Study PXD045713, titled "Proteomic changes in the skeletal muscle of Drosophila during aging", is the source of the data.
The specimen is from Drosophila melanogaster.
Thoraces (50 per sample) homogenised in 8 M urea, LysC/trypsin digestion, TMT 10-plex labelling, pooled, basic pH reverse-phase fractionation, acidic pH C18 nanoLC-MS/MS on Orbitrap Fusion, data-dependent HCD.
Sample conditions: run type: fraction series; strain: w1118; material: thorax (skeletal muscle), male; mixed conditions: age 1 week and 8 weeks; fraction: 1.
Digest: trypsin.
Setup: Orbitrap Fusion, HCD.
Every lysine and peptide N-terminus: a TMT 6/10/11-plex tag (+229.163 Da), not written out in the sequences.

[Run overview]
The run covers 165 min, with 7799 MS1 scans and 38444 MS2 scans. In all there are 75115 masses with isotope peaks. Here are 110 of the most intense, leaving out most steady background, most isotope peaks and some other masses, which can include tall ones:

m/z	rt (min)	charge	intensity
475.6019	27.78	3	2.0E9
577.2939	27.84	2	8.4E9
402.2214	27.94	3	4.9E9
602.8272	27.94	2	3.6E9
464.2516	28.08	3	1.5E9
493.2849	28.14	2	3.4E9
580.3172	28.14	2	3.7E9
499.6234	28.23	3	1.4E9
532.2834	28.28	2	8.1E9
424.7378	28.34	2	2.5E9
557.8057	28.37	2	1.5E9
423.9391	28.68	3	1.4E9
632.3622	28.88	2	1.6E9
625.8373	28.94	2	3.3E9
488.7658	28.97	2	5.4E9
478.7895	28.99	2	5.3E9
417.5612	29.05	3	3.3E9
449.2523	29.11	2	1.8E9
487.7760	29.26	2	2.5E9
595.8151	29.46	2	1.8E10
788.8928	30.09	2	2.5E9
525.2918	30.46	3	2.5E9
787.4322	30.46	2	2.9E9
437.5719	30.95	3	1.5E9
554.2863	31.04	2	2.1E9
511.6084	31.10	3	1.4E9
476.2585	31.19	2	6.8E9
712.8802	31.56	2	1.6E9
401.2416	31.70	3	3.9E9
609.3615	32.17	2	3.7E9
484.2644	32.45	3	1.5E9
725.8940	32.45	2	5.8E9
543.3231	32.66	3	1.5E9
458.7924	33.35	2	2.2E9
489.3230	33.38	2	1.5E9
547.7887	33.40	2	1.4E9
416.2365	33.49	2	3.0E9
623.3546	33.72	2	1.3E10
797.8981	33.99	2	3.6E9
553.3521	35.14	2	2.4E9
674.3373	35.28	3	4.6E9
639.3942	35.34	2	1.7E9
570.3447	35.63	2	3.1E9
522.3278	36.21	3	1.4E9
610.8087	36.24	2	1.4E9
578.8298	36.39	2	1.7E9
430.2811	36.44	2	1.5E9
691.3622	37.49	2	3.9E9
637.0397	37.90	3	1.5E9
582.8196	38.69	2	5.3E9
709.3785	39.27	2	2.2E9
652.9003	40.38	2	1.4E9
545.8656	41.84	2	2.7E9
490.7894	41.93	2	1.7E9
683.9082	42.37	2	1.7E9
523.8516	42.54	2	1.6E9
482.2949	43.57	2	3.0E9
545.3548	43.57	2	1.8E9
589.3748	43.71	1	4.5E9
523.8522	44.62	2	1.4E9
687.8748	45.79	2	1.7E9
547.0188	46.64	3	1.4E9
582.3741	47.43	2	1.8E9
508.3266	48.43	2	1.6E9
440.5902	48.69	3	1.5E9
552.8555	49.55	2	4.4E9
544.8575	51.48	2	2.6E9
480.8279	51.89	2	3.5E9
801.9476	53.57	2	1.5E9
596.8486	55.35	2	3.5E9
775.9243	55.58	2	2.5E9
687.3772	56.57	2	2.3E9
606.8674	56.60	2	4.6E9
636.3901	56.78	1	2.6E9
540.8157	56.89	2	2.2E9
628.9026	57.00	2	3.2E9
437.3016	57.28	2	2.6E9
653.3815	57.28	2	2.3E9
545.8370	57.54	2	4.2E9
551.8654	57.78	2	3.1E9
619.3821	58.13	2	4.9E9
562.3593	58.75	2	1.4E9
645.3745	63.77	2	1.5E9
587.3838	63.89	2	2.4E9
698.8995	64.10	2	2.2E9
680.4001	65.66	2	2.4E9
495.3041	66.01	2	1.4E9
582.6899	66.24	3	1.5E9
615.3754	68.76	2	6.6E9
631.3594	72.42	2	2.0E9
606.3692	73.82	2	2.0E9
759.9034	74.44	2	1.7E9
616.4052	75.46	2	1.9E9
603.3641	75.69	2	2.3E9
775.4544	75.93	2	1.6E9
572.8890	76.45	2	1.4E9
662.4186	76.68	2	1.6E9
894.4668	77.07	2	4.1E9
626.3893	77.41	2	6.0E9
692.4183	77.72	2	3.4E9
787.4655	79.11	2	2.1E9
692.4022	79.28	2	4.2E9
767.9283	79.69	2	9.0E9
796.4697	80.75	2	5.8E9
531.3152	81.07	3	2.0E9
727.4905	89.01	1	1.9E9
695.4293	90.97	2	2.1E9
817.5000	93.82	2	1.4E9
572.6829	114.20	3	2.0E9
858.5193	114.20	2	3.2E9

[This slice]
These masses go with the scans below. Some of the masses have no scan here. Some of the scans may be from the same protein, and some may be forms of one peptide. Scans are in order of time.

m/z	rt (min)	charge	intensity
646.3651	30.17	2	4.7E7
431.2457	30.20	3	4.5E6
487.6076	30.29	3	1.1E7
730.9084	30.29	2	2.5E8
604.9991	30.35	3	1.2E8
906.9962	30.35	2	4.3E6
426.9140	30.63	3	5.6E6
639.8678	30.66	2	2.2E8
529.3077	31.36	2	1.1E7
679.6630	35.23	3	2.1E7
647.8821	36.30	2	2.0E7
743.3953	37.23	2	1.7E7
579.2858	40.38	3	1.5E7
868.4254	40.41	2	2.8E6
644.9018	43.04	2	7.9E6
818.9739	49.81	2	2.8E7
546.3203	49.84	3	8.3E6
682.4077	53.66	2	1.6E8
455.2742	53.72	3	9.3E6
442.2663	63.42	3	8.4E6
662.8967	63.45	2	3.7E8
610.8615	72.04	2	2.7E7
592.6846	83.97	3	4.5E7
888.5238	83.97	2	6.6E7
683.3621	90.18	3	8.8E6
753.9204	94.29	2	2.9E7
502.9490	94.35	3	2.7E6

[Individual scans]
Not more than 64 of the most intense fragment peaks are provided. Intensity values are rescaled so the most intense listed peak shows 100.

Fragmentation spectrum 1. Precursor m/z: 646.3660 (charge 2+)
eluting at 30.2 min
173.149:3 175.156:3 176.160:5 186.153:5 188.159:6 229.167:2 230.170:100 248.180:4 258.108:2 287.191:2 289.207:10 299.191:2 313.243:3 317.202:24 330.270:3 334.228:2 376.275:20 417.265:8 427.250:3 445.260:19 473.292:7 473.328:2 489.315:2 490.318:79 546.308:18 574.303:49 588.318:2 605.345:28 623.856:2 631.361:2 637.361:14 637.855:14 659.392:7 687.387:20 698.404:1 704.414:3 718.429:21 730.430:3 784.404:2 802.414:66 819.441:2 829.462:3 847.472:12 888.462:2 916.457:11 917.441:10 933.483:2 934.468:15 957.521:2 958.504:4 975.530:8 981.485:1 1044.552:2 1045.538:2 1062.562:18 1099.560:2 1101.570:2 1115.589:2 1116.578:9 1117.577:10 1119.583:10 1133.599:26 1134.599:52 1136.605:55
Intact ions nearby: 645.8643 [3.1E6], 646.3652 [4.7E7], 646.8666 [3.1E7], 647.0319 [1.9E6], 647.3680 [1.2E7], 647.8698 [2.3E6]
Ranking:
* SQEIDNK [good, 90%]
* SQELDNK [speculative, 10%]
Protein: Kinesin heavy chain (Khc, P17210)
Explained peaks (top candidate):
| m/z | ion |
|---|---|
| 376.275 | y1 |
| 490.318 | y2 |
| 605.345 | y3 |
| 718.429 | y4 |
| 847.472 | y5 |
| 975.530 | y6 |
| 317.202 | b1 |
| 445.260 | b2 |
| 574.303 | b3 |
| 687.387 | b4 |
| 802.414 | b5 |
| 916.457 | b6 |
| 473.292 | y2-NH3 |
| 588.318 | y3-NH3 |
| 829.462 | y5-H2O |
| 957.521 | y6-H2O |
| 958.504 | y6-NH3 |
| 427.250 | b2-H2O |
| 784.404 | b5-H2O |
| 289.207 | a1 |
| 417.265 | a2 |
| 546.308 | a3 |
| 659.392 | a4 |
| 888.462 | a6 |
| 637.361 | precursor-H2O++ |
| 637.855 | precursor-NH3++ |
| 258.108 | QE internal |
| 230.170 | tag ion |

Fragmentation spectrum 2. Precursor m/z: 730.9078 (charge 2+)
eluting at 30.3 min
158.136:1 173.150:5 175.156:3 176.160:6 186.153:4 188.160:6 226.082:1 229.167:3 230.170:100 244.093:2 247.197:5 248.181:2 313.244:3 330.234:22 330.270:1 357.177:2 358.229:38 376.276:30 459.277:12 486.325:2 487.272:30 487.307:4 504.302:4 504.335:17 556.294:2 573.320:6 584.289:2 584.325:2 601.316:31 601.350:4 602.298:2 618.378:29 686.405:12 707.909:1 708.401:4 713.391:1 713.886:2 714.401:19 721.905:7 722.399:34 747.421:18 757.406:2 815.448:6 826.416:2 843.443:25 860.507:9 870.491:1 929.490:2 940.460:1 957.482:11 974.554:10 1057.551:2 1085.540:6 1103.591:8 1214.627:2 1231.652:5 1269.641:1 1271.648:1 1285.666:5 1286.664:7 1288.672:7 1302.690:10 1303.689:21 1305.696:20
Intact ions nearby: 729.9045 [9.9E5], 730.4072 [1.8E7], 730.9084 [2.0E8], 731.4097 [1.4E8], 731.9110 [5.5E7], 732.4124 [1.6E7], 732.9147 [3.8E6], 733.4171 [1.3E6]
Ranking:
* QENLENQK [firm, 99%]
Protein: Kinesin heavy chain (Khc, P17210)
Explained peaks:
| m/z | ion |
|---|---|
| 376.276 | y1 |
| 504.335 | y2 |
| 618.378 | y3 |
| 747.421 | y4 |
| 860.507 | y5 |
| 974.554 | y6 |
| 1103.591 | y7 |
| 358.229 | b1 |
| 487.272 | b2 |
| 601.316 | b3 |
| 714.401 | b4 |
| 843.443 | b5 |
| 957.482 | b6 |
| 1085.540 | b7 |
| 486.325 | y2-H2O |
| 487.307 | y2-NH3 |
| 601.350 | y3-NH3 |
| 584.289 | b3-NH3 |
| 826.416 | b5-NH3 |
| 940.460 | b6-NH3 |
| 330.234 | a1 |
| 459.277 | a2 |
| 573.320 | a3 |
| 686.405 | a4 |
| 815.448 | a5 |
| 929.490 | a6 |
| 1057.551 | a7 |
| 721.905 | precursor-H2O++ |
| 722.399 | precursor-NH3++ |
| 226.082 | EN-H2O internal |
| 244.093 | EN internal |
| 357.177 | ENL internal |
| 230.170 | tag ion |

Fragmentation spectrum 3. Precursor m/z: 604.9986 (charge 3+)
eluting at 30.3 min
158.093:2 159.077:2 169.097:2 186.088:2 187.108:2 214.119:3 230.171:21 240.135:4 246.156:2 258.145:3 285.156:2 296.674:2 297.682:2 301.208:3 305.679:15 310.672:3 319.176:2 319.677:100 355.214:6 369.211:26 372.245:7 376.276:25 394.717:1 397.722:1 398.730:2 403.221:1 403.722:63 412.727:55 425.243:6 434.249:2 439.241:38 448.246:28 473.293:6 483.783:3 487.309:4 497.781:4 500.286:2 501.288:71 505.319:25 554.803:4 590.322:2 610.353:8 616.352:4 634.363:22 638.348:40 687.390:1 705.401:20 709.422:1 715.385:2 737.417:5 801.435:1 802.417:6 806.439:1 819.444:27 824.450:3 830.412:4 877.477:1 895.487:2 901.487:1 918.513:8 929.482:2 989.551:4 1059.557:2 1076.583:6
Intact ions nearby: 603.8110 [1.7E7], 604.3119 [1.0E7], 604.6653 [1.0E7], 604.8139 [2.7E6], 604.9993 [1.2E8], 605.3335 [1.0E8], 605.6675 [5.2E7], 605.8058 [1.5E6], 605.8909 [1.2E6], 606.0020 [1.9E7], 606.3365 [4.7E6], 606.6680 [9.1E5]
Ranking:
* AAEHVSAVNAEEK [firm, 99%]
Protein: Kinesin heavy chain (Khc, P17210)
Explained peaks:
| m/z | ion |
|---|---|
| 376.276 | y1 |
| 505.319 | y2 |
| 634.363 | y3 |
| 705.401 | y4 |
| 819.444 | y5 |
| 918.513 | y6 |
| 989.551 | y7 |
| 1076.583 | y8 |
| 301.208 | b1 |
| 372.245 | b2 |
| 501.288 | b3 |
| 638.348 | b4 |
| 319.677 | b4++ |
| 737.417 | b5 |
| 369.211 | b5++ |
| 824.450 | b6 |
| 412.727 | b6++ |
| 895.487 | b7 |
| 448.246 | b7++ |
| 497.781 | b8++ |
| 554.803 | b9++ |
| 590.322 | b10++ |
| 487.309 | y2-H2O |
| 616.352 | y3-H2O |
| 687.390 | y4-H2O |
| 801.435 | y5-H2O |
| 802.417 | y5-NH3 |
| 901.487 | y6-NH3 |
| 1059.557 | y8-NH3 |
| 310.672 | b4-H2O++ |
| 806.439 | b6-H2O |
| 403.722 | b6-H2O++ |
| 877.477 | b7-H2O |
| 439.241 | b7-H2O++ |
| 473.293 | a3 |
| 610.353 | a4 |
| 709.422 | a5 |
| 158.093 | NA-CO internal |
| 159.077 | SA internal |
| 169.097 | VS-H2O internal |
| 186.088 | NA internal |
| 187.108 | VS internal |
| 214.119 | VN internal |
| 240.135 | VSA-H2O internal |
| 258.145 | VSA internal |
| 285.156 | AVN internal |
| 230.171 | tag ion |

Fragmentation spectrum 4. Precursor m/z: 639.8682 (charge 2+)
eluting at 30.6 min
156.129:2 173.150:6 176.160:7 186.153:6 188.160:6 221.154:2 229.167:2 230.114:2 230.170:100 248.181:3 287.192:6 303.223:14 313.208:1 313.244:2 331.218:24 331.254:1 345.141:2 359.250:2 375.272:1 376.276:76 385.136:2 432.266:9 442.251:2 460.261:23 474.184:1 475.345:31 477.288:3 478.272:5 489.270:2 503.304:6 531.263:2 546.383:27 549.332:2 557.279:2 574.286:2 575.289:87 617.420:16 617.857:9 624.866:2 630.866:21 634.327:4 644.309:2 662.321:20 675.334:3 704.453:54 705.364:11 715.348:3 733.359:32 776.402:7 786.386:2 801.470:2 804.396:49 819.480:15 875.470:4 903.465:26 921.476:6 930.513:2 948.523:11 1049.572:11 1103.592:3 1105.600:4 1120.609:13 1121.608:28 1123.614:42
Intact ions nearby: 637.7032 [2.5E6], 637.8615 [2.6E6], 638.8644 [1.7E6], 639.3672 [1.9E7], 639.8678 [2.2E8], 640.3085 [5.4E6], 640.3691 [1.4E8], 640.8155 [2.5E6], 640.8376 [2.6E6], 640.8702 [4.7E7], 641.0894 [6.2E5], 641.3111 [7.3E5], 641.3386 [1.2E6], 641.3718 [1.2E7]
Ranking:
* TEDSAAVK [firm, 99%]
Protein: Peroxin-19 (CG5325-RA, H0RND5)
Explained peaks:
| m/z | ion |
|---|---|
| 376.276 | y1 |
| 475.345 | y2 |
| 546.383 | y3 |
| 617.420 | y4 |
| 704.453 | y5 |
| 819.480 | y6 |
| 948.523 | y7 |
| 331.218 | b1 |
| 460.261 | b2 |
| 575.289 | b3 |
| 662.321 | b4 |
| 733.359 | b5 |
| 804.396 | b6 |
| 903.465 | b7 |
| 359.250 | y1-NH3 |
| 801.470 | y6-H2O |
| 930.513 | y7-H2O |
| 442.251 | b2-H2O |
| 557.279 | b3-H2O |
| 644.309 | b4-H2O |
| 715.348 | b5-H2O |
| 786.386 | b6-H2O |
| 303.223 | a1 |
| 432.266 | a2 |
| 634.327 | a4 |
| 705.364 | a5 |
| 776.402 | a6 |
| 875.470 | a7 |
| 630.866 | precursor-H2O++ |
| 230.114 | SAA internal |
| 345.141 | DSAA internal |
| 230.170 | tag ion |

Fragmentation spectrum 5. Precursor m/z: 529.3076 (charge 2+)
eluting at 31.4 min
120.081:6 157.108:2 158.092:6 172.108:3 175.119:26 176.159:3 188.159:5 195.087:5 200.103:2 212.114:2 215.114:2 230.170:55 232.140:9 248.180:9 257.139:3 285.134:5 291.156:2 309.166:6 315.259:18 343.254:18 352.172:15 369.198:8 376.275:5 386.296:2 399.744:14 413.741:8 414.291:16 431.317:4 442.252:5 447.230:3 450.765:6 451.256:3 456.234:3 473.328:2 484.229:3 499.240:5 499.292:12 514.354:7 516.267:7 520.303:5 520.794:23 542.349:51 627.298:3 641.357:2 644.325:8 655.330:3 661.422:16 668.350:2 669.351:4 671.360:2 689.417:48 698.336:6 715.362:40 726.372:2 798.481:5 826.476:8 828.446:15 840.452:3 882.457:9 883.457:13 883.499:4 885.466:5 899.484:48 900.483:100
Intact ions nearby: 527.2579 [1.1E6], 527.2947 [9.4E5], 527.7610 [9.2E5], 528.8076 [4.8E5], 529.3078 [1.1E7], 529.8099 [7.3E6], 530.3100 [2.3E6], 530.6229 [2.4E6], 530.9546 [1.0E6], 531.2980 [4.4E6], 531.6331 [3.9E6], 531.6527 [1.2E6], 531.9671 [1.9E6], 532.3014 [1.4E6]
Ranking:
* IAQFHGR [firm, 99%]
Protein: 2-amino-3-ketobutyrate coenzyme A ligase, mitochondrial (Gcat, Q9VTN9)
Explained peaks:
| m/z | ion |
|---|---|
| 175.119 | y1 |
| 232.140 | y2 |
| 369.198 | y3 |
| 516.267 | y4 |
| 644.325 | y5 |
| 715.362 | y6 |
| 343.254 | b1 |
| 414.291 | b2 |
| 542.349 | b3 |
| 689.417 | b4 |
| 826.476 | b5 |
| 413.741 | b5++ |
| 883.499 | b6 |
| 442.252 | b6++ |
| 157.108 | y1-H2O |
| 158.092 | y1-NH3 |
| 215.114 | y2-NH3 |
| 352.172 | y3-NH3 |
| 499.240 | y4-NH3 |
| 627.298 | y5-NH3 |
| 698.336 | y6-NH3 |
| 315.259 | a1 |
| 386.296 | a2 |
| 514.354 | a3 |
| 661.422 | a4 |
| 798.481 | a5 |
| 520.303 | precursor-H2O++ |
| 520.794 | precursor-NH3++ |
| 172.108 | AQ-CO internal |
| 195.087 | HG internal |
| 200.103 | AQ internal |
| 257.139 | FH-CO internal |
| 285.134 | FH internal |
| 484.229 | AQFH internal |
| 120.081 | immonium F |
| 230.170 | tag ion |

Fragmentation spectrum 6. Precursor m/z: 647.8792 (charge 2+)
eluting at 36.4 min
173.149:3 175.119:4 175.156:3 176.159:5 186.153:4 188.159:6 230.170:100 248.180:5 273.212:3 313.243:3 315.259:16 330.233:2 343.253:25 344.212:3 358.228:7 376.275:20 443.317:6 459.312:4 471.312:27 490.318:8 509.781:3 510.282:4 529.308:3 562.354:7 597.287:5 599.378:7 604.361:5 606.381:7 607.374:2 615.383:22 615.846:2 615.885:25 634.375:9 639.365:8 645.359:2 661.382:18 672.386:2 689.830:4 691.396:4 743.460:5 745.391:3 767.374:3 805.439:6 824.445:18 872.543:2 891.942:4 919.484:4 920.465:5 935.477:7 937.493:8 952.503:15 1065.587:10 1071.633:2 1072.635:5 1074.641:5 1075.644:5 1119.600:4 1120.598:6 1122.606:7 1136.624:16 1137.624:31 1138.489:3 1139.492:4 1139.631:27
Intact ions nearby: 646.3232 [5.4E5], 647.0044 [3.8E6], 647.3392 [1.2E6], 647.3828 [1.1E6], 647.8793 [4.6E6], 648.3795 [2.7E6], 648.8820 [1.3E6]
Ranking:
* LQYGNNK [firm, 99%]
Protein: Chromatin-remodeling complex ATPase chain Iswi (Iswi, Q24368)
Explained peaks:
| m/z | ion |
|---|---|
| 376.275 | y1 |
| 490.318 | y2 |
| 604.361 | y3 |
| 661.382 | y4 |
| 824.445 | y5 |
| 952.503 | y6 |
| 343.253 | b1 |
| 471.312 | b2 |
| 634.375 | b3 |
| 691.396 | b4 |
| 805.439 | b5 |
| 919.484 | b6 |
| 935.477 | y6-NH3 |
| 315.259 | a1 |
| 443.317 | a2 |
| 606.381 | a3 |
| 639.365 | precursor-NH3++ |
| 230.170 | tag ion |

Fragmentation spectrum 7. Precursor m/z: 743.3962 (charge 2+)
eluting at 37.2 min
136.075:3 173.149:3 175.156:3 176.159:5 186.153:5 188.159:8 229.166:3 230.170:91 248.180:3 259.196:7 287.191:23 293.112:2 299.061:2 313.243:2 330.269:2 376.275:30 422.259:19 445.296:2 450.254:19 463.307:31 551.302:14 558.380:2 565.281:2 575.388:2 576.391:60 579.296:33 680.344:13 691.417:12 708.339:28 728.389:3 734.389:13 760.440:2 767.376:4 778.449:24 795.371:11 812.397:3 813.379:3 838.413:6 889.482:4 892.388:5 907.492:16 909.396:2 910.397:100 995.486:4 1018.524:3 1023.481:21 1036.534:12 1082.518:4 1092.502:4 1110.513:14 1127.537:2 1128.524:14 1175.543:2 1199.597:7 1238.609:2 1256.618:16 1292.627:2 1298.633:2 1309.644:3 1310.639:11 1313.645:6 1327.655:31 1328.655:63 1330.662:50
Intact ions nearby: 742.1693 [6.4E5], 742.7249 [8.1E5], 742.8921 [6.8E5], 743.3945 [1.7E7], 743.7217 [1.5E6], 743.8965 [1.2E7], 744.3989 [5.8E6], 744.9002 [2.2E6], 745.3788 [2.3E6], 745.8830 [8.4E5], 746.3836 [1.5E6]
Ranking:
* GYEESDLSK [firm, 99%]
Protein: Venom dipeptidyl peptidase 4 (Dpp10, X2J9P4)
Explained peaks:
| m/z | ion |
|---|---|
| 376.275 | y1 |
| 463.307 | y2 |
| 576.391 | y3 |
| 691.417 | y4 |
| 778.449 | y5 |
| 907.492 | y6 |
| 1036.534 | y7 |
| 1199.597 | y8 |
| 287.191 | b1 |
| 450.254 | b2 |
| 579.296 | b3 |
| 708.339 | b4 |
| 795.371 | b5 |
| 910.397 | b6 |
| 1023.481 | b7 |
| 1110.513 | b8 |
| 445.296 | y2-H2O |
| 558.380 | y3-H2O |
| 760.440 | y5-H2O |
| 889.482 | y6-H2O |
| 1018.524 | y7-H2O |
| 892.388 | b6-H2O |
| 1092.502 | b8-H2O |
| 259.196 | a1 |
| 422.259 | a2 |
| 551.302 | a3 |
| 680.344 | a4 |
| 767.376 | a5 |
| 995.486 | a7 |
| 1082.518 | a8 |
| 734.389 | precursor-H2O++ |
| 293.112 | YE internal |
| 136.075 | immonium Y |
| 230.170 | tag ion |

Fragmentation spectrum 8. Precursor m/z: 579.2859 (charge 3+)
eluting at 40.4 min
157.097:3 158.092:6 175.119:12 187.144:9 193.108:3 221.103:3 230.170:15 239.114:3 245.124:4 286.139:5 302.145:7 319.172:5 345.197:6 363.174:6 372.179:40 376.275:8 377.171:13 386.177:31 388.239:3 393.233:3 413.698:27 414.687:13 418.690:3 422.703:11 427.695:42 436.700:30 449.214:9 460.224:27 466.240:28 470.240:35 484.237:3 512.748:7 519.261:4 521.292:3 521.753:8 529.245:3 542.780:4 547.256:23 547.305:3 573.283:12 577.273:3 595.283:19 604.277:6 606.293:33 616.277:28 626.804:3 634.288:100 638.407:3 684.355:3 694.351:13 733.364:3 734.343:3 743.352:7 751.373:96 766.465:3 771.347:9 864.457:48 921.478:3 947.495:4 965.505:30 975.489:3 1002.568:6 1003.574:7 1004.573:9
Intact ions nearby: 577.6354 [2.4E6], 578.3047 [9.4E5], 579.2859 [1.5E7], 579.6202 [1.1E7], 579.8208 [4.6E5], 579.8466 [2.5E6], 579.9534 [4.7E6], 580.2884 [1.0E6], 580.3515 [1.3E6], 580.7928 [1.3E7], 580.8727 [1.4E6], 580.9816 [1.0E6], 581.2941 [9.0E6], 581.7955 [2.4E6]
Ranking:
* DDSSHTIGVEFGSR [firm, 99%]
Protein: small monomeric GTPase (Rab4-RB, B5RJE3)
Explained peaks:
| m/z | ion |
|---|---|
| 175.119 | y1 |
| 319.172 | y3 |
| 466.240 | y4 |
| 595.283 | y5 |
| 694.351 | y6 |
| 751.373 | y7 |
| 864.457 | y8 |
| 965.505 | y9 |
| 345.197 | b1 |
| 460.224 | b2 |
| 547.256 | b3 |
| 634.288 | b4 |
| 771.347 | b5 |
| 386.177 | b5++ |
| 436.700 | b6++ |
| 521.753 | b8++ |
| 158.092 | y1-NH3 |
| 245.124 | y2-NH3 |
| 302.145 | y3-NH3 |
| 449.214 | y4-NH3 |
| 577.273 | y5-H2O |
| 733.364 | y7-H2O |
| 734.343 | y7-NH3 |
| 947.495 | y9-H2O |
| 542.780 | y10-H2O++ |
| 529.245 | b3-H2O |
| 616.277 | b4-H2O |
| 377.171 | b5-H2O++ |
| 427.695 | b6-H2O++ |
| 484.237 | b7-H2O++ |
| 512.748 | b8-H2O++ |
| 626.804 | b10-H2O++ |
| 519.261 | a3 |
| 606.293 | a4 |
| 743.352 | a5 |
| 573.283 | precursor-H2O+++ |
| 157.097 | GV internal |
| 221.103 | HT-H2O internal |
| 239.114 | HT internal |
| 286.139 | GVE internal |
| 230.170 | tag ion |

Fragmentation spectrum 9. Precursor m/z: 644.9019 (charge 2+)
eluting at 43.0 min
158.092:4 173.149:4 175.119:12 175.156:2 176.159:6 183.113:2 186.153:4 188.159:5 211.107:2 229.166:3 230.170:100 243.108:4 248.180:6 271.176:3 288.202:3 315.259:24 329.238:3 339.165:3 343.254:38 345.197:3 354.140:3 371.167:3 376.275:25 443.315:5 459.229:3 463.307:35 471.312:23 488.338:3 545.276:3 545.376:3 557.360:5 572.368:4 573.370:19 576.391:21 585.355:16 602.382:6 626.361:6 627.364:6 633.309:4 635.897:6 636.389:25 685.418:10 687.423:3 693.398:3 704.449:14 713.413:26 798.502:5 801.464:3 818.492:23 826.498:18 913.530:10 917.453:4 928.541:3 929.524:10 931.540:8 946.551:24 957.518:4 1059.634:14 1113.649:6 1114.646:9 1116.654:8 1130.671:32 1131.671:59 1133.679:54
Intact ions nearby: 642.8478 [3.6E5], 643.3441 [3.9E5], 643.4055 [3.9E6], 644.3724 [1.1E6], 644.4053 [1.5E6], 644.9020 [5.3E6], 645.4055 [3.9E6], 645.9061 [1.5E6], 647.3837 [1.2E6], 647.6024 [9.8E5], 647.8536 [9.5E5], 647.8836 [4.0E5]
Ranking:
* LQNQLSK [firm, 99%]
Protein: Protein PALS1 (sdt, E2QD98)
Explained peaks:
| m/z | ion |
|---|---|
| 376.275 | y1 |
| 463.307 | y2 |
| 576.391 | y3 |
| 704.449 | y4 |
| 818.492 | y5 |
| 946.551 | y6 |
| 343.254 | b1 |
| 471.312 | b2 |
| 585.355 | b3 |
| 713.413 | b4 |
| 826.498 | b5 |
| 913.530 | b6 |
| 687.423 | y4-NH3 |
| 801.464 | y5-NH3 |
| 928.541 | y6-H2O |
| 929.524 | y6-NH3 |
| 315.259 | a1 |
| 443.315 | a2 |
| 557.360 | a3 |
| 685.418 | a4 |
| 798.502 | a5 |
| 635.897 | precursor-H2O++ |
| 636.389 | precursor-NH3++ |
| 243.108 | QN internal |
| 371.167 | QNQ internal |
| 230.170 | tag ion |

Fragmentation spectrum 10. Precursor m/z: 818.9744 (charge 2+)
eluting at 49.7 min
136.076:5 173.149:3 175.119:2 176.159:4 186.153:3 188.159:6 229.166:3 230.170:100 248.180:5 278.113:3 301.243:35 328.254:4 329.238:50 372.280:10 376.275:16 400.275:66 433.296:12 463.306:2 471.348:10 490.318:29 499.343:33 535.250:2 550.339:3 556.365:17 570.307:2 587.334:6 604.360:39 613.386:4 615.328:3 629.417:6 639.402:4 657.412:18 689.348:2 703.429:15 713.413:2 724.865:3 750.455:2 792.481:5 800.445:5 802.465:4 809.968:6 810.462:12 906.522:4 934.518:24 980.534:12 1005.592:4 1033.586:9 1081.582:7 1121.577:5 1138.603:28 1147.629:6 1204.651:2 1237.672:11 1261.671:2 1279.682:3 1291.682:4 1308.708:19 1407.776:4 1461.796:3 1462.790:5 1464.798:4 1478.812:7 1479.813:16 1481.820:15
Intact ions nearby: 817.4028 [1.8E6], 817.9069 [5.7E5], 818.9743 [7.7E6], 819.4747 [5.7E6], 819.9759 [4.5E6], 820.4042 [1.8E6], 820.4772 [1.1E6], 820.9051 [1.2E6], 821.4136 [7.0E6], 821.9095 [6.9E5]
Ranking:
* VAVGTYNVNGGK [firm, 99%]
Protein: phosphoinositide 5-phosphatase (Synj, Q5U0V7)
Explained peaks:
| m/z | ion |
|---|---|
| 376.275 | y1 |
| 433.296 | y2 |
| 490.318 | y3 |
| 604.360 | y4 |
| 703.429 | y5 |
| 980.534 | y7 |
| 1081.582 | y8 |
| 1138.603 | y9 |
| 1237.672 | y10 |
| 1308.708 | y11 |
| 329.238 | b1 |
| 400.275 | b2 |
| 499.343 | b3 |
| 556.365 | b4 |
| 657.412 | b5 |
| 934.518 | b7 |
| 1033.586 | b8 |
| 1147.629 | b9 |
| 1204.651 | b10 |
| 1261.671 | b11 |
| 587.334 | y4-NH3 |
| 800.445 | y6-NH3 |
| 1121.577 | y9-NH3 |
| 1291.682 | y11-NH3 |
| 639.402 | b5-H2O |
| 802.465 | b6-H2O |
| 301.243 | a1 |
| 372.280 | a2 |
| 471.348 | a3 |
| 629.417 | a5 |
| 906.522 | a7 |
| 1005.592 | a8 |
| 809.968 | precursor-H2O++ |
| 810.462 | precursor-NH3++ |
| 278.113 | YN internal |
| 136.076 | immonium Y |
| 230.170 | tag ion |

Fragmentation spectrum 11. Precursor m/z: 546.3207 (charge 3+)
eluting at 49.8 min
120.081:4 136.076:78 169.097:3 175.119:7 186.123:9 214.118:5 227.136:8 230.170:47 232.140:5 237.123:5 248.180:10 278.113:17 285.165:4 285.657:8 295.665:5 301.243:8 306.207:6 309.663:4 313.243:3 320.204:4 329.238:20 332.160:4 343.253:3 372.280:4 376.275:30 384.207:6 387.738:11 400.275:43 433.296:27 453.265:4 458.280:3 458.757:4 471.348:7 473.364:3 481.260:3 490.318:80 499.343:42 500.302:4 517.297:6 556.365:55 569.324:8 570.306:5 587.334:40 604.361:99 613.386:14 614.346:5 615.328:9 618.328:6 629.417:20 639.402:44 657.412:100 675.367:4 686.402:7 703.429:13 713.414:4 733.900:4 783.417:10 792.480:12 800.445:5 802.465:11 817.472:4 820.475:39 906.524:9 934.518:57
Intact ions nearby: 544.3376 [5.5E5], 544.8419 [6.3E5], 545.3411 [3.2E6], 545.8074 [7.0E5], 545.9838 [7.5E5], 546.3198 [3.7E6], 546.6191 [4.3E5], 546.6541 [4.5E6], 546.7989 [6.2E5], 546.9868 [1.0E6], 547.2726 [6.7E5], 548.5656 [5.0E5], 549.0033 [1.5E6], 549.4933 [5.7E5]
The same neutral mass as scan 10, in a different charge state and at about the same time. Shared peaks include that scan's b4, b5, b7, y1, y2, y3, y4 and y5.
Ranking:
* VAVGTYNVNGGK [firm, 99%]
Protein: phosphoinositide 5-phosphatase (Synj, Q5U0V7)
Explained peaks:
| m/z | ion |
|---|---|
| 376.275 | y1 |
| 433.296 | y2 |
| 490.318 | y3 |
| 604.361 | y4 |
| 703.429 | y5 |
| 817.472 | y6 |
| 329.238 | b1 |
| 400.275 | b2 |
| 499.343 | b3 |
| 556.365 | b4 |
| 657.412 | b5 |
| 820.475 | b6 |
| 934.518 | b7 |
| 587.334 | y4-NH3 |
| 686.402 | y5-NH3 |
| 800.445 | y6-NH3 |
| 639.402 | b5-H2O |
| 802.465 | b6-H2O |
| 301.243 | a1 |
| 372.280 | a2 |
| 471.348 | a3 |
| 629.417 | a5 |
| 792.480 | a6 |
| 906.524 | a7 |
| 186.123 | NV-CO internal |
| 214.118 | NV internal |
| 278.113 | YN internal |
| 136.076 | immonium Y |
| 230.170 | tag ion |

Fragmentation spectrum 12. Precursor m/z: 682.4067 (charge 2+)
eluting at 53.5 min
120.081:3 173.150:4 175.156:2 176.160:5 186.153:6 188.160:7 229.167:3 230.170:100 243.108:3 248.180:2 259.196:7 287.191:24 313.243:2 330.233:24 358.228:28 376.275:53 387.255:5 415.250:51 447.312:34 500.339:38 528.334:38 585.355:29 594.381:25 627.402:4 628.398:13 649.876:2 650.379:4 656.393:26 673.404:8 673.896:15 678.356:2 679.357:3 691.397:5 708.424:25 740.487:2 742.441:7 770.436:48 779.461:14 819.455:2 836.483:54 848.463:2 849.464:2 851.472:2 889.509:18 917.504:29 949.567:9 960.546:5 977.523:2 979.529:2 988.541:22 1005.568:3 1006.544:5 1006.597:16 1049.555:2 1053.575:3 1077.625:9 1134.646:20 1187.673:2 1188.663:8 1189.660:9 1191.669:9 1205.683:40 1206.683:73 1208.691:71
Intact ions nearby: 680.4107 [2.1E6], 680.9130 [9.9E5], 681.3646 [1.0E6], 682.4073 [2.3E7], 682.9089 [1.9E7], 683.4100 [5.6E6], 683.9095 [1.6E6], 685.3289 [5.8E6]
Ranking:
* GAGIGANFAK [firm, 99%]
Protein: Large ribosomal subunit protein eL13 (RpL13, P41126)
Explained peaks:
| m/z | ion |
|---|---|
| 376.275 | y1 |
| 447.312 | y2 |
| 594.381 | y3 |
| 708.424 | y4 |
| 779.461 | y5 |
| 836.483 | y6 |
| 949.567 | y7 |
| 1077.625 | y9 |
| 287.191 | b1 |
| 358.228 | b2 |
| 415.250 | b3 |
| 528.334 | b4 |
| 585.355 | b5 |
| 656.393 | b6 |
| 770.436 | b7 |
| 917.504 | b8 |
| 988.541 | b9 |
| 691.397 | y4-NH3 |
| 819.455 | y6-NH3 |
| 259.196 | a1 |
| 330.233 | a2 |
| 387.255 | a3 |
| 500.339 | a4 |
| 628.398 | a6 |
| 742.441 | a7 |
| 889.509 | a8 |
| 960.546 | a9 |
| 673.404 | precursor-H2O++ |
| 673.896 | precursor-NH3++ |
| 243.108 | GAN internal |
| 120.081 | immonium F |
| 230.170 | tag ion |

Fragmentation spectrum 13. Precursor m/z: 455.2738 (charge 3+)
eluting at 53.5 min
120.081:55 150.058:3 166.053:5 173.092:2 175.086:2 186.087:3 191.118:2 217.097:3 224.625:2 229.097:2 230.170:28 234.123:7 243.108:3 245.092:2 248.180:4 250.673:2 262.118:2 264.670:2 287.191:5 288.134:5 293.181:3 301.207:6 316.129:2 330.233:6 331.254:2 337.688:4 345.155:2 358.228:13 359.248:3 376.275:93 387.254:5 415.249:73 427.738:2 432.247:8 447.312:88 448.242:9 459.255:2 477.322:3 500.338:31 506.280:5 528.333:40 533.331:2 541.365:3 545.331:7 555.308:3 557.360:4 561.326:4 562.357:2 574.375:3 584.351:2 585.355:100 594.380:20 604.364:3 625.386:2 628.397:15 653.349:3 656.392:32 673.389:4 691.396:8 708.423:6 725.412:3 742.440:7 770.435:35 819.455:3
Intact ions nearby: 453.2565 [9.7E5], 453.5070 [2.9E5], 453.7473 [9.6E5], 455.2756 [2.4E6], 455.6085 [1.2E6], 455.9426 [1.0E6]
Same neutral mass as scan 12, in a different charge state and at about the same time. Shared peaks include that scan's b4, b5, b6, b7, y1, y2, y3 and y4.
Ranking:
* GAGIGANFAK [firm, 99%]
Protein: Large ribosomal subunit protein eL13 (RpL13, P41126)
Explained peaks:
| m/z | ion |
|---|---|
| 376.275 | y1 |
| 447.312 | y2 |
| 594.380 | y3 |
| 708.423 | y4 |
| 287.191 | b1 |
| 358.228 | b2 |
| 415.249 | b3 |
| 528.333 | b4 |
| 585.355 | b5 |
| 656.392 | b6 |
| 770.435 | b7 |
| 359.248 | y1-NH3 |
| 691.396 | y4-NH3 |
| 819.455 | y6-NH3 |
| 330.233 | a2 |
| 387.254 | a3 |
| 500.338 | a4 |
| 557.360 | a5 |
| 628.397 | a6 |
| 742.440 | a7 |
| 186.087 | AN internal |
| 234.123 | NF-CO internal |
| 243.108 | GAN internal |
| 262.118 | NF internal |
| 120.081 | immonium F |
| 230.170 | tag ion |

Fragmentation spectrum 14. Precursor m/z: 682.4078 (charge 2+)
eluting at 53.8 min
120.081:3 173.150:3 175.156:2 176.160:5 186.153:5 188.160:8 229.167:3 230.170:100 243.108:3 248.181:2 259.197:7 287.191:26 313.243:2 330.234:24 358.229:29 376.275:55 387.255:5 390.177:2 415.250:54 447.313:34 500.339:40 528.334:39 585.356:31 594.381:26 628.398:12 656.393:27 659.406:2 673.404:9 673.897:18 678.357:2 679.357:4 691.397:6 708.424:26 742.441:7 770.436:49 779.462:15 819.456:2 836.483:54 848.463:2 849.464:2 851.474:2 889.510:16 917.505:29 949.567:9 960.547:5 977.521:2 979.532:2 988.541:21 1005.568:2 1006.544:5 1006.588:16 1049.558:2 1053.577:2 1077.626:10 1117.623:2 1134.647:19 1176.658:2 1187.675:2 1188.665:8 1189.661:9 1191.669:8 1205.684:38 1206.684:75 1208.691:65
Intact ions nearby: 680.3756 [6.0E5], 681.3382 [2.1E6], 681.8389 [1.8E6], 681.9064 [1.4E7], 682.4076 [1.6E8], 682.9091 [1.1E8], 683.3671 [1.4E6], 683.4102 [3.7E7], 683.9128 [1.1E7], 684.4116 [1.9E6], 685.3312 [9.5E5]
The same neutral mass as scan 13, at another charge and at about the same time. Shared peaks include scan 13's b4, b5, b6, b7, y1, y2, y3 and y4.
Ranking:
* GAGIGANFAK [firm, 99%]
Protein: Large ribosomal subunit protein eL13 (RpL13, P41126)
Explained peaks:
| m/z | ion |
|---|---|
| 376.275 | y1 |
| 447.313 | y2 |
| 594.381 | y3 |
| 708.424 | y4 |
| 779.462 | y5 |
| 836.483 | y6 |
| 949.567 | y7 |
| 1006.588 | y8 |
| 1077.626 | y9 |
| 287.191 | b1 |
| 358.229 | b2 |
| 415.250 | b3 |
| 528.334 | b4 |
| 585.356 | b5 |
| 656.393 | b6 |
| 770.436 | b7 |
| 917.505 | b8 |
| 988.541 | b9 |
| 691.397 | y4-NH3 |
| 819.456 | y6-NH3 |
| 259.197 | a1 |
| 330.234 | a2 |
| 387.255 | a3 |
| 500.339 | a4 |
| 628.398 | a6 |
| 742.441 | a7 |
| 889.510 | a8 |
| 960.547 | a9 |
| 673.404 | precursor-H2O++ |
| 673.897 | precursor-NH3++ |
| 243.108 | GAN internal |
| 390.177 | GANF internal |
| 120.081 | immonium F |
| 230.170 | tag ion |

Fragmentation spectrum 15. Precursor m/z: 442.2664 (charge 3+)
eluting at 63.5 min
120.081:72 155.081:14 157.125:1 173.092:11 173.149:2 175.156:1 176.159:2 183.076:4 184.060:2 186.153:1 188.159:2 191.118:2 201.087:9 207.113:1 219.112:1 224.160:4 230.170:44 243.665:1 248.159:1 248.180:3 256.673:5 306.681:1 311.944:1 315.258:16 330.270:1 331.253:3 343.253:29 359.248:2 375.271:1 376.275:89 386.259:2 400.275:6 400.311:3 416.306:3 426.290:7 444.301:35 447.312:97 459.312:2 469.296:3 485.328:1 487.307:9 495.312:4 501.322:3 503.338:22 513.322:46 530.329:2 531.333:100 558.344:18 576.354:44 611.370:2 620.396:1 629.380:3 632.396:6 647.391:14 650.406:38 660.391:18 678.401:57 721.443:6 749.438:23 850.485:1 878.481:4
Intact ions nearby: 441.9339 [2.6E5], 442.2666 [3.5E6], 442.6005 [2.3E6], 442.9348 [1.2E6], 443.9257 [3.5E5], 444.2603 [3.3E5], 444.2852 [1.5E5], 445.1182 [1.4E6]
Ranking:
* ITSFAEAK [firm, 99%]
Protein: Serine/threonine-protein phosphatase 2B catalytic subunit 2 (Pp2B-14D, Q27889) (or a close relative)
Explained peaks:
| m/z | ion |
|---|---|
| 376.275 | y1 |
| 447.312 | y2 |
| 224.160 | y2++ |
| 576.354 | y3 |
| 647.391 | y4 |
| 343.253 | b1 |
| 444.301 | b2 |
| 531.333 | b3 |
| 678.401 | b4 |
| 749.438 | b5 |
| 878.481 | b6 |
| 359.248 | y1-NH3 |
| 558.344 | y3-H2O |
| 629.380 | y4-H2O |
| 426.290 | b2-H2O |
| 513.322 | b3-H2O |
| 660.391 | b4-H2O |
| 315.258 | a1 |
| 416.306 | a2 |
| 503.338 | a3 |
| 650.406 | a4 |
| 721.443 | a5 |
| 850.485 | a6 |
| 173.092 | AE-CO internal |
| 183.076 | AE-H2O internal |
| 191.118 | FA-CO internal |
| 201.087 | AE internal |
| 219.112 | FA internal |
| 120.081 | immonium F |
| 230.170 | tag ion |

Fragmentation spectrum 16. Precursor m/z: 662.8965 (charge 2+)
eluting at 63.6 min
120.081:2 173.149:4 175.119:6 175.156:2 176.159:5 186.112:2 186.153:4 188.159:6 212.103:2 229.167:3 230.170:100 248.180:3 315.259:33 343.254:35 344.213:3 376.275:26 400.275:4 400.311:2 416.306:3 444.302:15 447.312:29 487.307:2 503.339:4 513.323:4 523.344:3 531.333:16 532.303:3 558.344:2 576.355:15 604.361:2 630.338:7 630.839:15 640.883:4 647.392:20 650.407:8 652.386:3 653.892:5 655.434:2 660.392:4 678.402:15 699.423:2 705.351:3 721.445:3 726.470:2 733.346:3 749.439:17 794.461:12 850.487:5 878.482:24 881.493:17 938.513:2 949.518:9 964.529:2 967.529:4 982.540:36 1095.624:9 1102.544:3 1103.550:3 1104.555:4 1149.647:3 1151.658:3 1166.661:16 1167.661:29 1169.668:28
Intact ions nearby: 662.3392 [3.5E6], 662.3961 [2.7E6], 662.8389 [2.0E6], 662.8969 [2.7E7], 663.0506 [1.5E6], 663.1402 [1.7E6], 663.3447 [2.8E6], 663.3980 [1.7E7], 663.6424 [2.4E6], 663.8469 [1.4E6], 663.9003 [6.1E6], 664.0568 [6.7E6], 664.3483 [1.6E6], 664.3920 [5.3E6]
The same neutral mass as scan 15, at another charge and at about the same time. Recurring here: scan 15's b3, b4, b5, b6, y1, y2, y3 and y4.
Ranking:
* ITSFAEAK [firm, 99%]
Protein: Serine/threonine-protein phosphatase 2B catalytic subunit 2 (Pp2B-14D, Q27889) (or a close relative)
Explained peaks:
| m/z | ion |
|---|---|
| 376.275 | y1 |
| 447.312 | y2 |
| 576.355 | y3 |
| 647.392 | y4 |
| 794.461 | y5 |
| 881.493 | y6 |
| 982.540 | y7 |
| 343.254 | b1 |
| 444.302 | b2 |
| 531.333 | b3 |
| 678.402 | b4 |
| 749.439 | b5 |
| 878.482 | b6 |
| 949.518 | b7 |
| 558.344 | y3-H2O |
| 964.529 | y7-H2O |
| 513.323 | b3-H2O |
| 660.392 | b4-H2O |
| 315.259 | a1 |
| 416.306 | a2 |
| 503.339 | a3 |
| 650.407 | a4 |
| 721.445 | a5 |
| 850.487 | a6 |
| 653.892 | precursor-H2O++ |
| 120.081 | immonium F |
| 230.170 | tag ion |

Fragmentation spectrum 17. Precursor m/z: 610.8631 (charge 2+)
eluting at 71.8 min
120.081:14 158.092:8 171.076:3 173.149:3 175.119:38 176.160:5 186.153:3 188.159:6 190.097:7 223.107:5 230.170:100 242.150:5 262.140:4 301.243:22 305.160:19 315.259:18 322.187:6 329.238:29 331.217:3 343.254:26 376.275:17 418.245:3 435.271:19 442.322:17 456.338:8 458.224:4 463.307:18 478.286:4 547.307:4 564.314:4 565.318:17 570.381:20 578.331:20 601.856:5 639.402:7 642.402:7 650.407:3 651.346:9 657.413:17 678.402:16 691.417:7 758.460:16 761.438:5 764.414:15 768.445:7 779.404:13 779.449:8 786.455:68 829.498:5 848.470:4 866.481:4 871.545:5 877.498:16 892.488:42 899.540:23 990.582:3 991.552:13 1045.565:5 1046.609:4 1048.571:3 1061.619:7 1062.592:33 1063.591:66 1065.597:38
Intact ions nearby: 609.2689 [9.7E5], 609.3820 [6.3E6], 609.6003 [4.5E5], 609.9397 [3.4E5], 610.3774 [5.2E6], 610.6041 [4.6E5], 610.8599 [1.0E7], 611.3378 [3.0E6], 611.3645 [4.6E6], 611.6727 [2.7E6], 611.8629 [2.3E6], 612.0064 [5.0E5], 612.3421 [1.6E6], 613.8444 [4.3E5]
Ranking:
* VLQSEIFR [firm, 99%]
Protein: 5-formyltetrahydrofolate cyclo-ligase (CG34424-RA, H9XQB1)
Explained peaks:
| m/z | ion |
|---|---|
| 175.119 | y1 |
| 322.187 | y2 |
| 435.271 | y3 |
| 564.314 | y4 |
| 651.346 | y5 |
| 779.404 | y6 |
| 892.488 | y7 |
| 329.238 | b1 |
| 442.322 | b2 |
| 570.381 | b3 |
| 657.413 | b4 |
| 786.455 | b5 |
| 899.540 | b6 |
| 1046.609 | b7 |
| 158.092 | y1-NH3 |
| 305.160 | y2-NH3 |
| 418.245 | y3-NH3 |
| 639.402 | b4-H2O |
| 768.445 | b5-H2O |
| 301.243 | a1 |
| 758.460 | a5 |
| 871.545 | a6 |
| 601.856 | precursor-H2O++ |
| 242.150 | LQ internal |
| 458.224 | LQSE internal |
| 120.081 | immonium F |
| 230.170 | tag ion |

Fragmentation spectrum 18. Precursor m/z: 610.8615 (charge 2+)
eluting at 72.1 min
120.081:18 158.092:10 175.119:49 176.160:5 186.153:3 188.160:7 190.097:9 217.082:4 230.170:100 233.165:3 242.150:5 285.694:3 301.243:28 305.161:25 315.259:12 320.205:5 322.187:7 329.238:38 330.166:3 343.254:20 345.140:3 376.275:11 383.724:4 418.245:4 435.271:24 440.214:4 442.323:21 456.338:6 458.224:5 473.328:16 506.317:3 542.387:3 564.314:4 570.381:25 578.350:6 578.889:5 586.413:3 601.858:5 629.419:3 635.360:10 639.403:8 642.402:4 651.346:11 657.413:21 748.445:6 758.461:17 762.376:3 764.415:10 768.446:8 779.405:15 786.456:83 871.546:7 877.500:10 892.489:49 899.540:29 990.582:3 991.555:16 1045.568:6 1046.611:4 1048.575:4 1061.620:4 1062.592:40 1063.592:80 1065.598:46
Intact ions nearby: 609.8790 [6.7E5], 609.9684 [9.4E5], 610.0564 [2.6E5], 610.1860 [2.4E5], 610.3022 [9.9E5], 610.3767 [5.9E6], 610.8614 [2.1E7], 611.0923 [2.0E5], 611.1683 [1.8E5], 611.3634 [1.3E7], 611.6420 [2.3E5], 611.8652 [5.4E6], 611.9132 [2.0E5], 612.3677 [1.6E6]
The same precursor as scan 17 and at about the same time. The peaks in common include scan 17's b7, y1, y2, y3, y4, y5, y6 and y7.
Ranking:
* VLQSEIFR [firm, 99%]
Protein: 5-formyltetrahydrofolate cyclo-ligase (CG34424-RA, H9XQB1)
Explained peaks:
| m/z | ion |
|---|---|
| 175.119 | y1 |
| 322.187 | y2 |
| 435.271 | y3 |
| 564.314 | y4 |
| 651.346 | y5 |
| 779.405 | y6 |
| 892.489 | y7 |
| 329.238 | b1 |
| 442.323 | b2 |
| 570.381 | b3 |
| 657.413 | b4 |
| 786.456 | b5 |
| 899.540 | b6 |
| 1046.611 | b7 |
| 158.092 | y1-NH3 |
| 305.161 | y2-NH3 |
| 418.245 | y3-NH3 |
| 762.376 | y6-NH3 |
| 639.403 | b4-H2O |
| 768.446 | b5-H2O |
| 301.243 | a1 |
| 542.387 | a3 |
| 629.419 | a4 |
| 758.461 | a5 |
| 871.546 | a6 |
| 601.858 | precursor-H2O++ |
| 217.082 | SE internal |
| 242.150 | LQ internal |
| 330.166 | SEI internal |
| 345.140 | QSE internal |
| 458.224 | LQSE internal |
| 120.081 | immonium F |
| 230.170 | tag ion |

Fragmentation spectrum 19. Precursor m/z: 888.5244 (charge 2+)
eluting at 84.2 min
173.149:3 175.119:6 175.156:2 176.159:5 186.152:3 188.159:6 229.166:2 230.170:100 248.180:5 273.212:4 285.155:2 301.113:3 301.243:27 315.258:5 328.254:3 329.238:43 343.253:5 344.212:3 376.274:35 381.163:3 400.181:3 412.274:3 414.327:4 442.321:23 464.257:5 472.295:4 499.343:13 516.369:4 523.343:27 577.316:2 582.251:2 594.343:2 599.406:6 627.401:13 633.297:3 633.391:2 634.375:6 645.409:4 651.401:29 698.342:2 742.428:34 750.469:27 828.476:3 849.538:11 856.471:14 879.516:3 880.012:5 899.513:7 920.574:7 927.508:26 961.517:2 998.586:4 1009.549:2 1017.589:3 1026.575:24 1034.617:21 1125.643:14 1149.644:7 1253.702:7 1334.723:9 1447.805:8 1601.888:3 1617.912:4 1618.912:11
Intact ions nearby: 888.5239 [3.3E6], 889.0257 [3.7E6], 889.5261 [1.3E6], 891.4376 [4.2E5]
Ranking:
* VLGQDNAVVQFK [firm, 99%]
Protein: Small ubiquitin-related modifier (Sumo, O97102)
Explained peaks:
| m/z | ion |
|---|---|
| 376.274 | y1 |
| 523.343 | y2 |
| 651.401 | y3 |
| 750.469 | y4 |
| 849.538 | y5 |
| 920.574 | y6 |
| 1034.617 | y7 |
| 1149.644 | y8 |
| 1334.723 | y10 |
| 1447.805 | y11 |
| 329.238 | b1 |
| 442.321 | b2 |
| 499.343 | b3 |
| 627.401 | b4 |
| 742.428 | b5 |
| 856.471 | b6 |
| 927.508 | b7 |
| 1026.575 | b8 |
| 1125.643 | b9 |
| 1253.702 | b10 |
| 633.391 | y3-H2O |
| 634.375 | y3-NH3 |
| 1017.589 | y7-NH3 |
| 1009.549 | b8-NH3 |
| 301.243 | a1 |
| 414.327 | a2 |
| 599.406 | a4 |
| 828.476 | a6 |
| 899.513 | a7 |
| 998.586 | a8 |
| 879.516 | precursor-H2O++ |
| 880.012 | precursor-NH3++ |
| 285.155 | NAV internal |
| 301.113 | GQD internal |
| 400.181 | DNAV internal |
| 230.170 | tag ion |

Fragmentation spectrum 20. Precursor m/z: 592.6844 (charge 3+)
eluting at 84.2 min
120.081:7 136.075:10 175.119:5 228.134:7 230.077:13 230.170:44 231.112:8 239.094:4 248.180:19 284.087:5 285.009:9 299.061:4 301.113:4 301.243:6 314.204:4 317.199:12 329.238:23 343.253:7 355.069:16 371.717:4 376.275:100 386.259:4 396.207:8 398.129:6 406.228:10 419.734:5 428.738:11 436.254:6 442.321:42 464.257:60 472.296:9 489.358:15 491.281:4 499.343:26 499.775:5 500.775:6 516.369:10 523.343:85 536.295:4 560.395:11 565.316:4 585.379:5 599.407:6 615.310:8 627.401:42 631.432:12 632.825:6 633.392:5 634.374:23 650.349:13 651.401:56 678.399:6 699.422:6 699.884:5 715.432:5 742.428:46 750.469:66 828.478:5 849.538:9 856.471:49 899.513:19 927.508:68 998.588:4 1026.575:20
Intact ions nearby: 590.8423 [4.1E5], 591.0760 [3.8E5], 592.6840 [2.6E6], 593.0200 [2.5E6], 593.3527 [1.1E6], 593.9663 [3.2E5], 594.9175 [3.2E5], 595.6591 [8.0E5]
Same neutral mass as scan 19, in a different charge state and at about the same time. Recurring here: that scan's b6, b7, b8, y1, y2, y3, y4 and y5.
Ranking:
* VLGQDNAVVQFK [firm, 99%]
Protein: Small ubiquitin-related modifier (Sumo, O97102)
Explained peaks:
| m/z | ion |
|---|---|
| 376.275 | y1 |
| 523.343 | y2 |
| 651.401 | y3 |
| 750.469 | y4 |
| 849.538 | y5 |
| 329.238 | b1 |
| 442.321 | b2 |
| 499.343 | b3 |
| 627.401 | b4 |
| 742.428 | b5 |
| 856.471 | b6 |
| 927.508 | b7 |
| 1026.575 | b8 |
| 633.392 | y3-H2O |
| 634.374 | y3-NH3 |
| 301.243 | a1 |
| 599.407 | a4 |
| 828.478 | a6 |
| 899.513 | a7 |
| 228.134 | VQ internal |
| 230.077 | DN internal |
| 301.113 | GQD internal |
| 120.081 | immonium F |
| 230.170 | tag ion |

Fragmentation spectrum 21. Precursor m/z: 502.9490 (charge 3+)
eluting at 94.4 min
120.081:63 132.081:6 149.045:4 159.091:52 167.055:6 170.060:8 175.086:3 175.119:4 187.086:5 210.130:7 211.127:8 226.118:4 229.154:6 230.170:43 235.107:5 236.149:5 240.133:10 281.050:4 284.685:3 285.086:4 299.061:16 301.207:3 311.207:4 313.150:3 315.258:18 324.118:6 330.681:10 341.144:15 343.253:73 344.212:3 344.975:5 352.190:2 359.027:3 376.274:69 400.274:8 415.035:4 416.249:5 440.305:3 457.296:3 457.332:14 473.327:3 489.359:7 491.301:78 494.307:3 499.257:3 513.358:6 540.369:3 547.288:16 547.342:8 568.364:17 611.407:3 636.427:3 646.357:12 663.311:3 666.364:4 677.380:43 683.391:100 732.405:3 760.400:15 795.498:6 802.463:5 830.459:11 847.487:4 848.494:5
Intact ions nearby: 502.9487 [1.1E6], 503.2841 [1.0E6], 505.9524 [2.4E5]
Ranking:
* LPQDFWDK [firm, 99%]
Protein: Angiotensin-converting enzyme (Ance, Q10714)
Explained peaks:
| m/z | ion |
|---|---|
| 376.274 | y1 |
| 491.301 | y2 |
| 677.380 | y3 |
| 343.253 | b1 |
| 440.305 | b2 |
| 568.364 | b3 |
| 683.391 | b4 |
| 830.459 | b5 |
| 330.681 | y3-NH3++ |
| 666.364 | b4-NH3 |
| 315.258 | a1 |
| 540.369 | a3 |
| 802.463 | a5 |
| 226.118 | PQ internal |
| 341.144 | PQD internal |
| 120.081 | immonium F |
| 159.091 | immonium W |
| 230.170 | tag ion |

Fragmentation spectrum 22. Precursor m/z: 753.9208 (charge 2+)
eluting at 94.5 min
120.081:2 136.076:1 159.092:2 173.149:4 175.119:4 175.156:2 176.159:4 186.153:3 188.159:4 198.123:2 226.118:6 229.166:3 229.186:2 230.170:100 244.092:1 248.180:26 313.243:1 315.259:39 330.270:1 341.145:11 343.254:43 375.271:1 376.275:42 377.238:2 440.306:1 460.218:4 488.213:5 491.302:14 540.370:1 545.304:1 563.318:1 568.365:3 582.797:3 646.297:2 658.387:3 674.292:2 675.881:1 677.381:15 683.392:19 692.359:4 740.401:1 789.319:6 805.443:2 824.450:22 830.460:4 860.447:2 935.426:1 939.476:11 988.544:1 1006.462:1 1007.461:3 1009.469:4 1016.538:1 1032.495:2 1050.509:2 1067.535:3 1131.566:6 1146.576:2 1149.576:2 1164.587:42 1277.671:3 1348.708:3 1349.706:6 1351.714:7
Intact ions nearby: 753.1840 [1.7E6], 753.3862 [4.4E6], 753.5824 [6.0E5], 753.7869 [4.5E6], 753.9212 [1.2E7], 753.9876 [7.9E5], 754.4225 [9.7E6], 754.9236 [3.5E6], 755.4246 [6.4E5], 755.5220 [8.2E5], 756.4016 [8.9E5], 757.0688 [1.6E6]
Same neutral mass as scan 21, in a different charge state and at about the same time. The peaks in common include that scan's b1, b2, b3, b4, b5, y1, y2 and y3.
Ranking:
* LPQDFWDK [firm, 99%]
Protein: Angiotensin-converting enzyme (Ance, Q10714)
Explained peaks:
| m/z | ion |
|---|---|
| 376.275 | y1 |
| 491.302 | y2 |
| 677.381 | y3 |
| 824.450 | y4 |
| 939.476 | y5 |
| 1067.535 | y6 |
| 1164.587 | y7 |
| 582.797 | y7++ |
| 343.254 | b1 |
| 440.306 | b2 |
| 568.365 | b3 |
| 683.392 | b4 |
| 830.460 | b5 |
| 1016.538 | b6 |
| 1131.566 | b7 |
| 1050.509 | y6-NH3 |
| 1146.576 | y7-H2O |
| 315.259 | a1 |
| 540.370 | a3 |
| 988.544 | a6 |
| 198.123 | PQ-CO internal |
| 226.118 | PQ internal |
| 244.092 | QD internal |
| 341.145 | PQD internal |
| 488.213 | PQDF internal |
| 674.292 | PQDFW internal |
| 789.319 | PQDFWD internal |
| 120.081 | immonium F |
| 159.092 | immonium W |
| 230.170 | tag ion |

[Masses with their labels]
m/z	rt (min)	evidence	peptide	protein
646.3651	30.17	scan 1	SQEIDNK	Khc
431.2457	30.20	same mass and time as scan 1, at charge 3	SQEIDNK	Khc
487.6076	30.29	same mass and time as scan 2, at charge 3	QENLENQK	Khc
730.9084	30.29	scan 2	QENLENQK	Khc
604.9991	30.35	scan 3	AAEHVSAVNAEEK	Khc
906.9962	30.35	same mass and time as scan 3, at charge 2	AAEHVSAVNAEEK	Khc
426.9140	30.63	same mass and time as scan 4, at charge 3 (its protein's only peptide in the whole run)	TEDSAAVK	Peroxin-19 (H0RND5) (rests on one peptide)
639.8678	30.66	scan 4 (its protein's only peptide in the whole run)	TEDSAAVK	Peroxin-19 (H0RND5) (rests on one peptide)
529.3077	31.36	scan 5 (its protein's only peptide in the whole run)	IAQFHGR	Gcat (rests on one peptide)
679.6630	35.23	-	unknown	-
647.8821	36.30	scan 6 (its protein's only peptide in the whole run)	LQYGNNK	Iswi (rests on one peptide)
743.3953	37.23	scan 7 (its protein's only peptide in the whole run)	GYEESDLSK	Dpp10 (rests on one peptide)
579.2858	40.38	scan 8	DDSSHTIGVEFGSR	Rab4-RB
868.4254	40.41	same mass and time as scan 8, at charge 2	DDSSHTIGVEFGSR	Rab4-RB
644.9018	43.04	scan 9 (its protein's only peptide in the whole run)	LQNQLSK	sdt (rests on one peptide)
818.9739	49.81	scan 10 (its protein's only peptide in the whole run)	VAVGTYNVNGGK	Synj (rests on one peptide)
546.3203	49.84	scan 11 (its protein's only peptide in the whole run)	VAVGTYNVNGGK	Synj (rests on one peptide)
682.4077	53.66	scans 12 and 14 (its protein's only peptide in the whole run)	GAGIGANFAK	RpL13 (rests on one peptide)
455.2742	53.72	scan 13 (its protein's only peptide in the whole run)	GAGIGANFAK	RpL13 (rests on one peptide)
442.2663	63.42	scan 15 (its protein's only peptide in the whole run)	ITSFAEAK	Pp2B-14D (or a close relative) (rests on one peptide)
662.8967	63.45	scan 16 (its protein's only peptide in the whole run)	ITSFAEAK	Pp2B-14D (or a close relative) (rests on one peptide)
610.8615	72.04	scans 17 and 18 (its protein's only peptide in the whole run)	VLQSEIFR	5-formyltetrahydrofolate cyclo-ligase (H9XQB1) (rests on one peptide)
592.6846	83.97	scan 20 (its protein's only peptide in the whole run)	VLGQDNAVVQFK	Sumo (rests on one peptide)
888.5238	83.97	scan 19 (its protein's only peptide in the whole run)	VLGQDNAVVQFK	Sumo (rests on one peptide)
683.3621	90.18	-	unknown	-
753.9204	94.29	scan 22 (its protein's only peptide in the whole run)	LPQDFWDK	Ance (rests on one peptide)
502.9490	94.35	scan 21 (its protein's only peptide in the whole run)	LPQDFWDK	Ance (rests on one peptide)

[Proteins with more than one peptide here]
- Scans 1, 2 and 3: 3 peptides of Kinesin heavy chain (Khc, P17210). These scans cover residues 221-228, 522-528 and 700-712 of its 975 residues.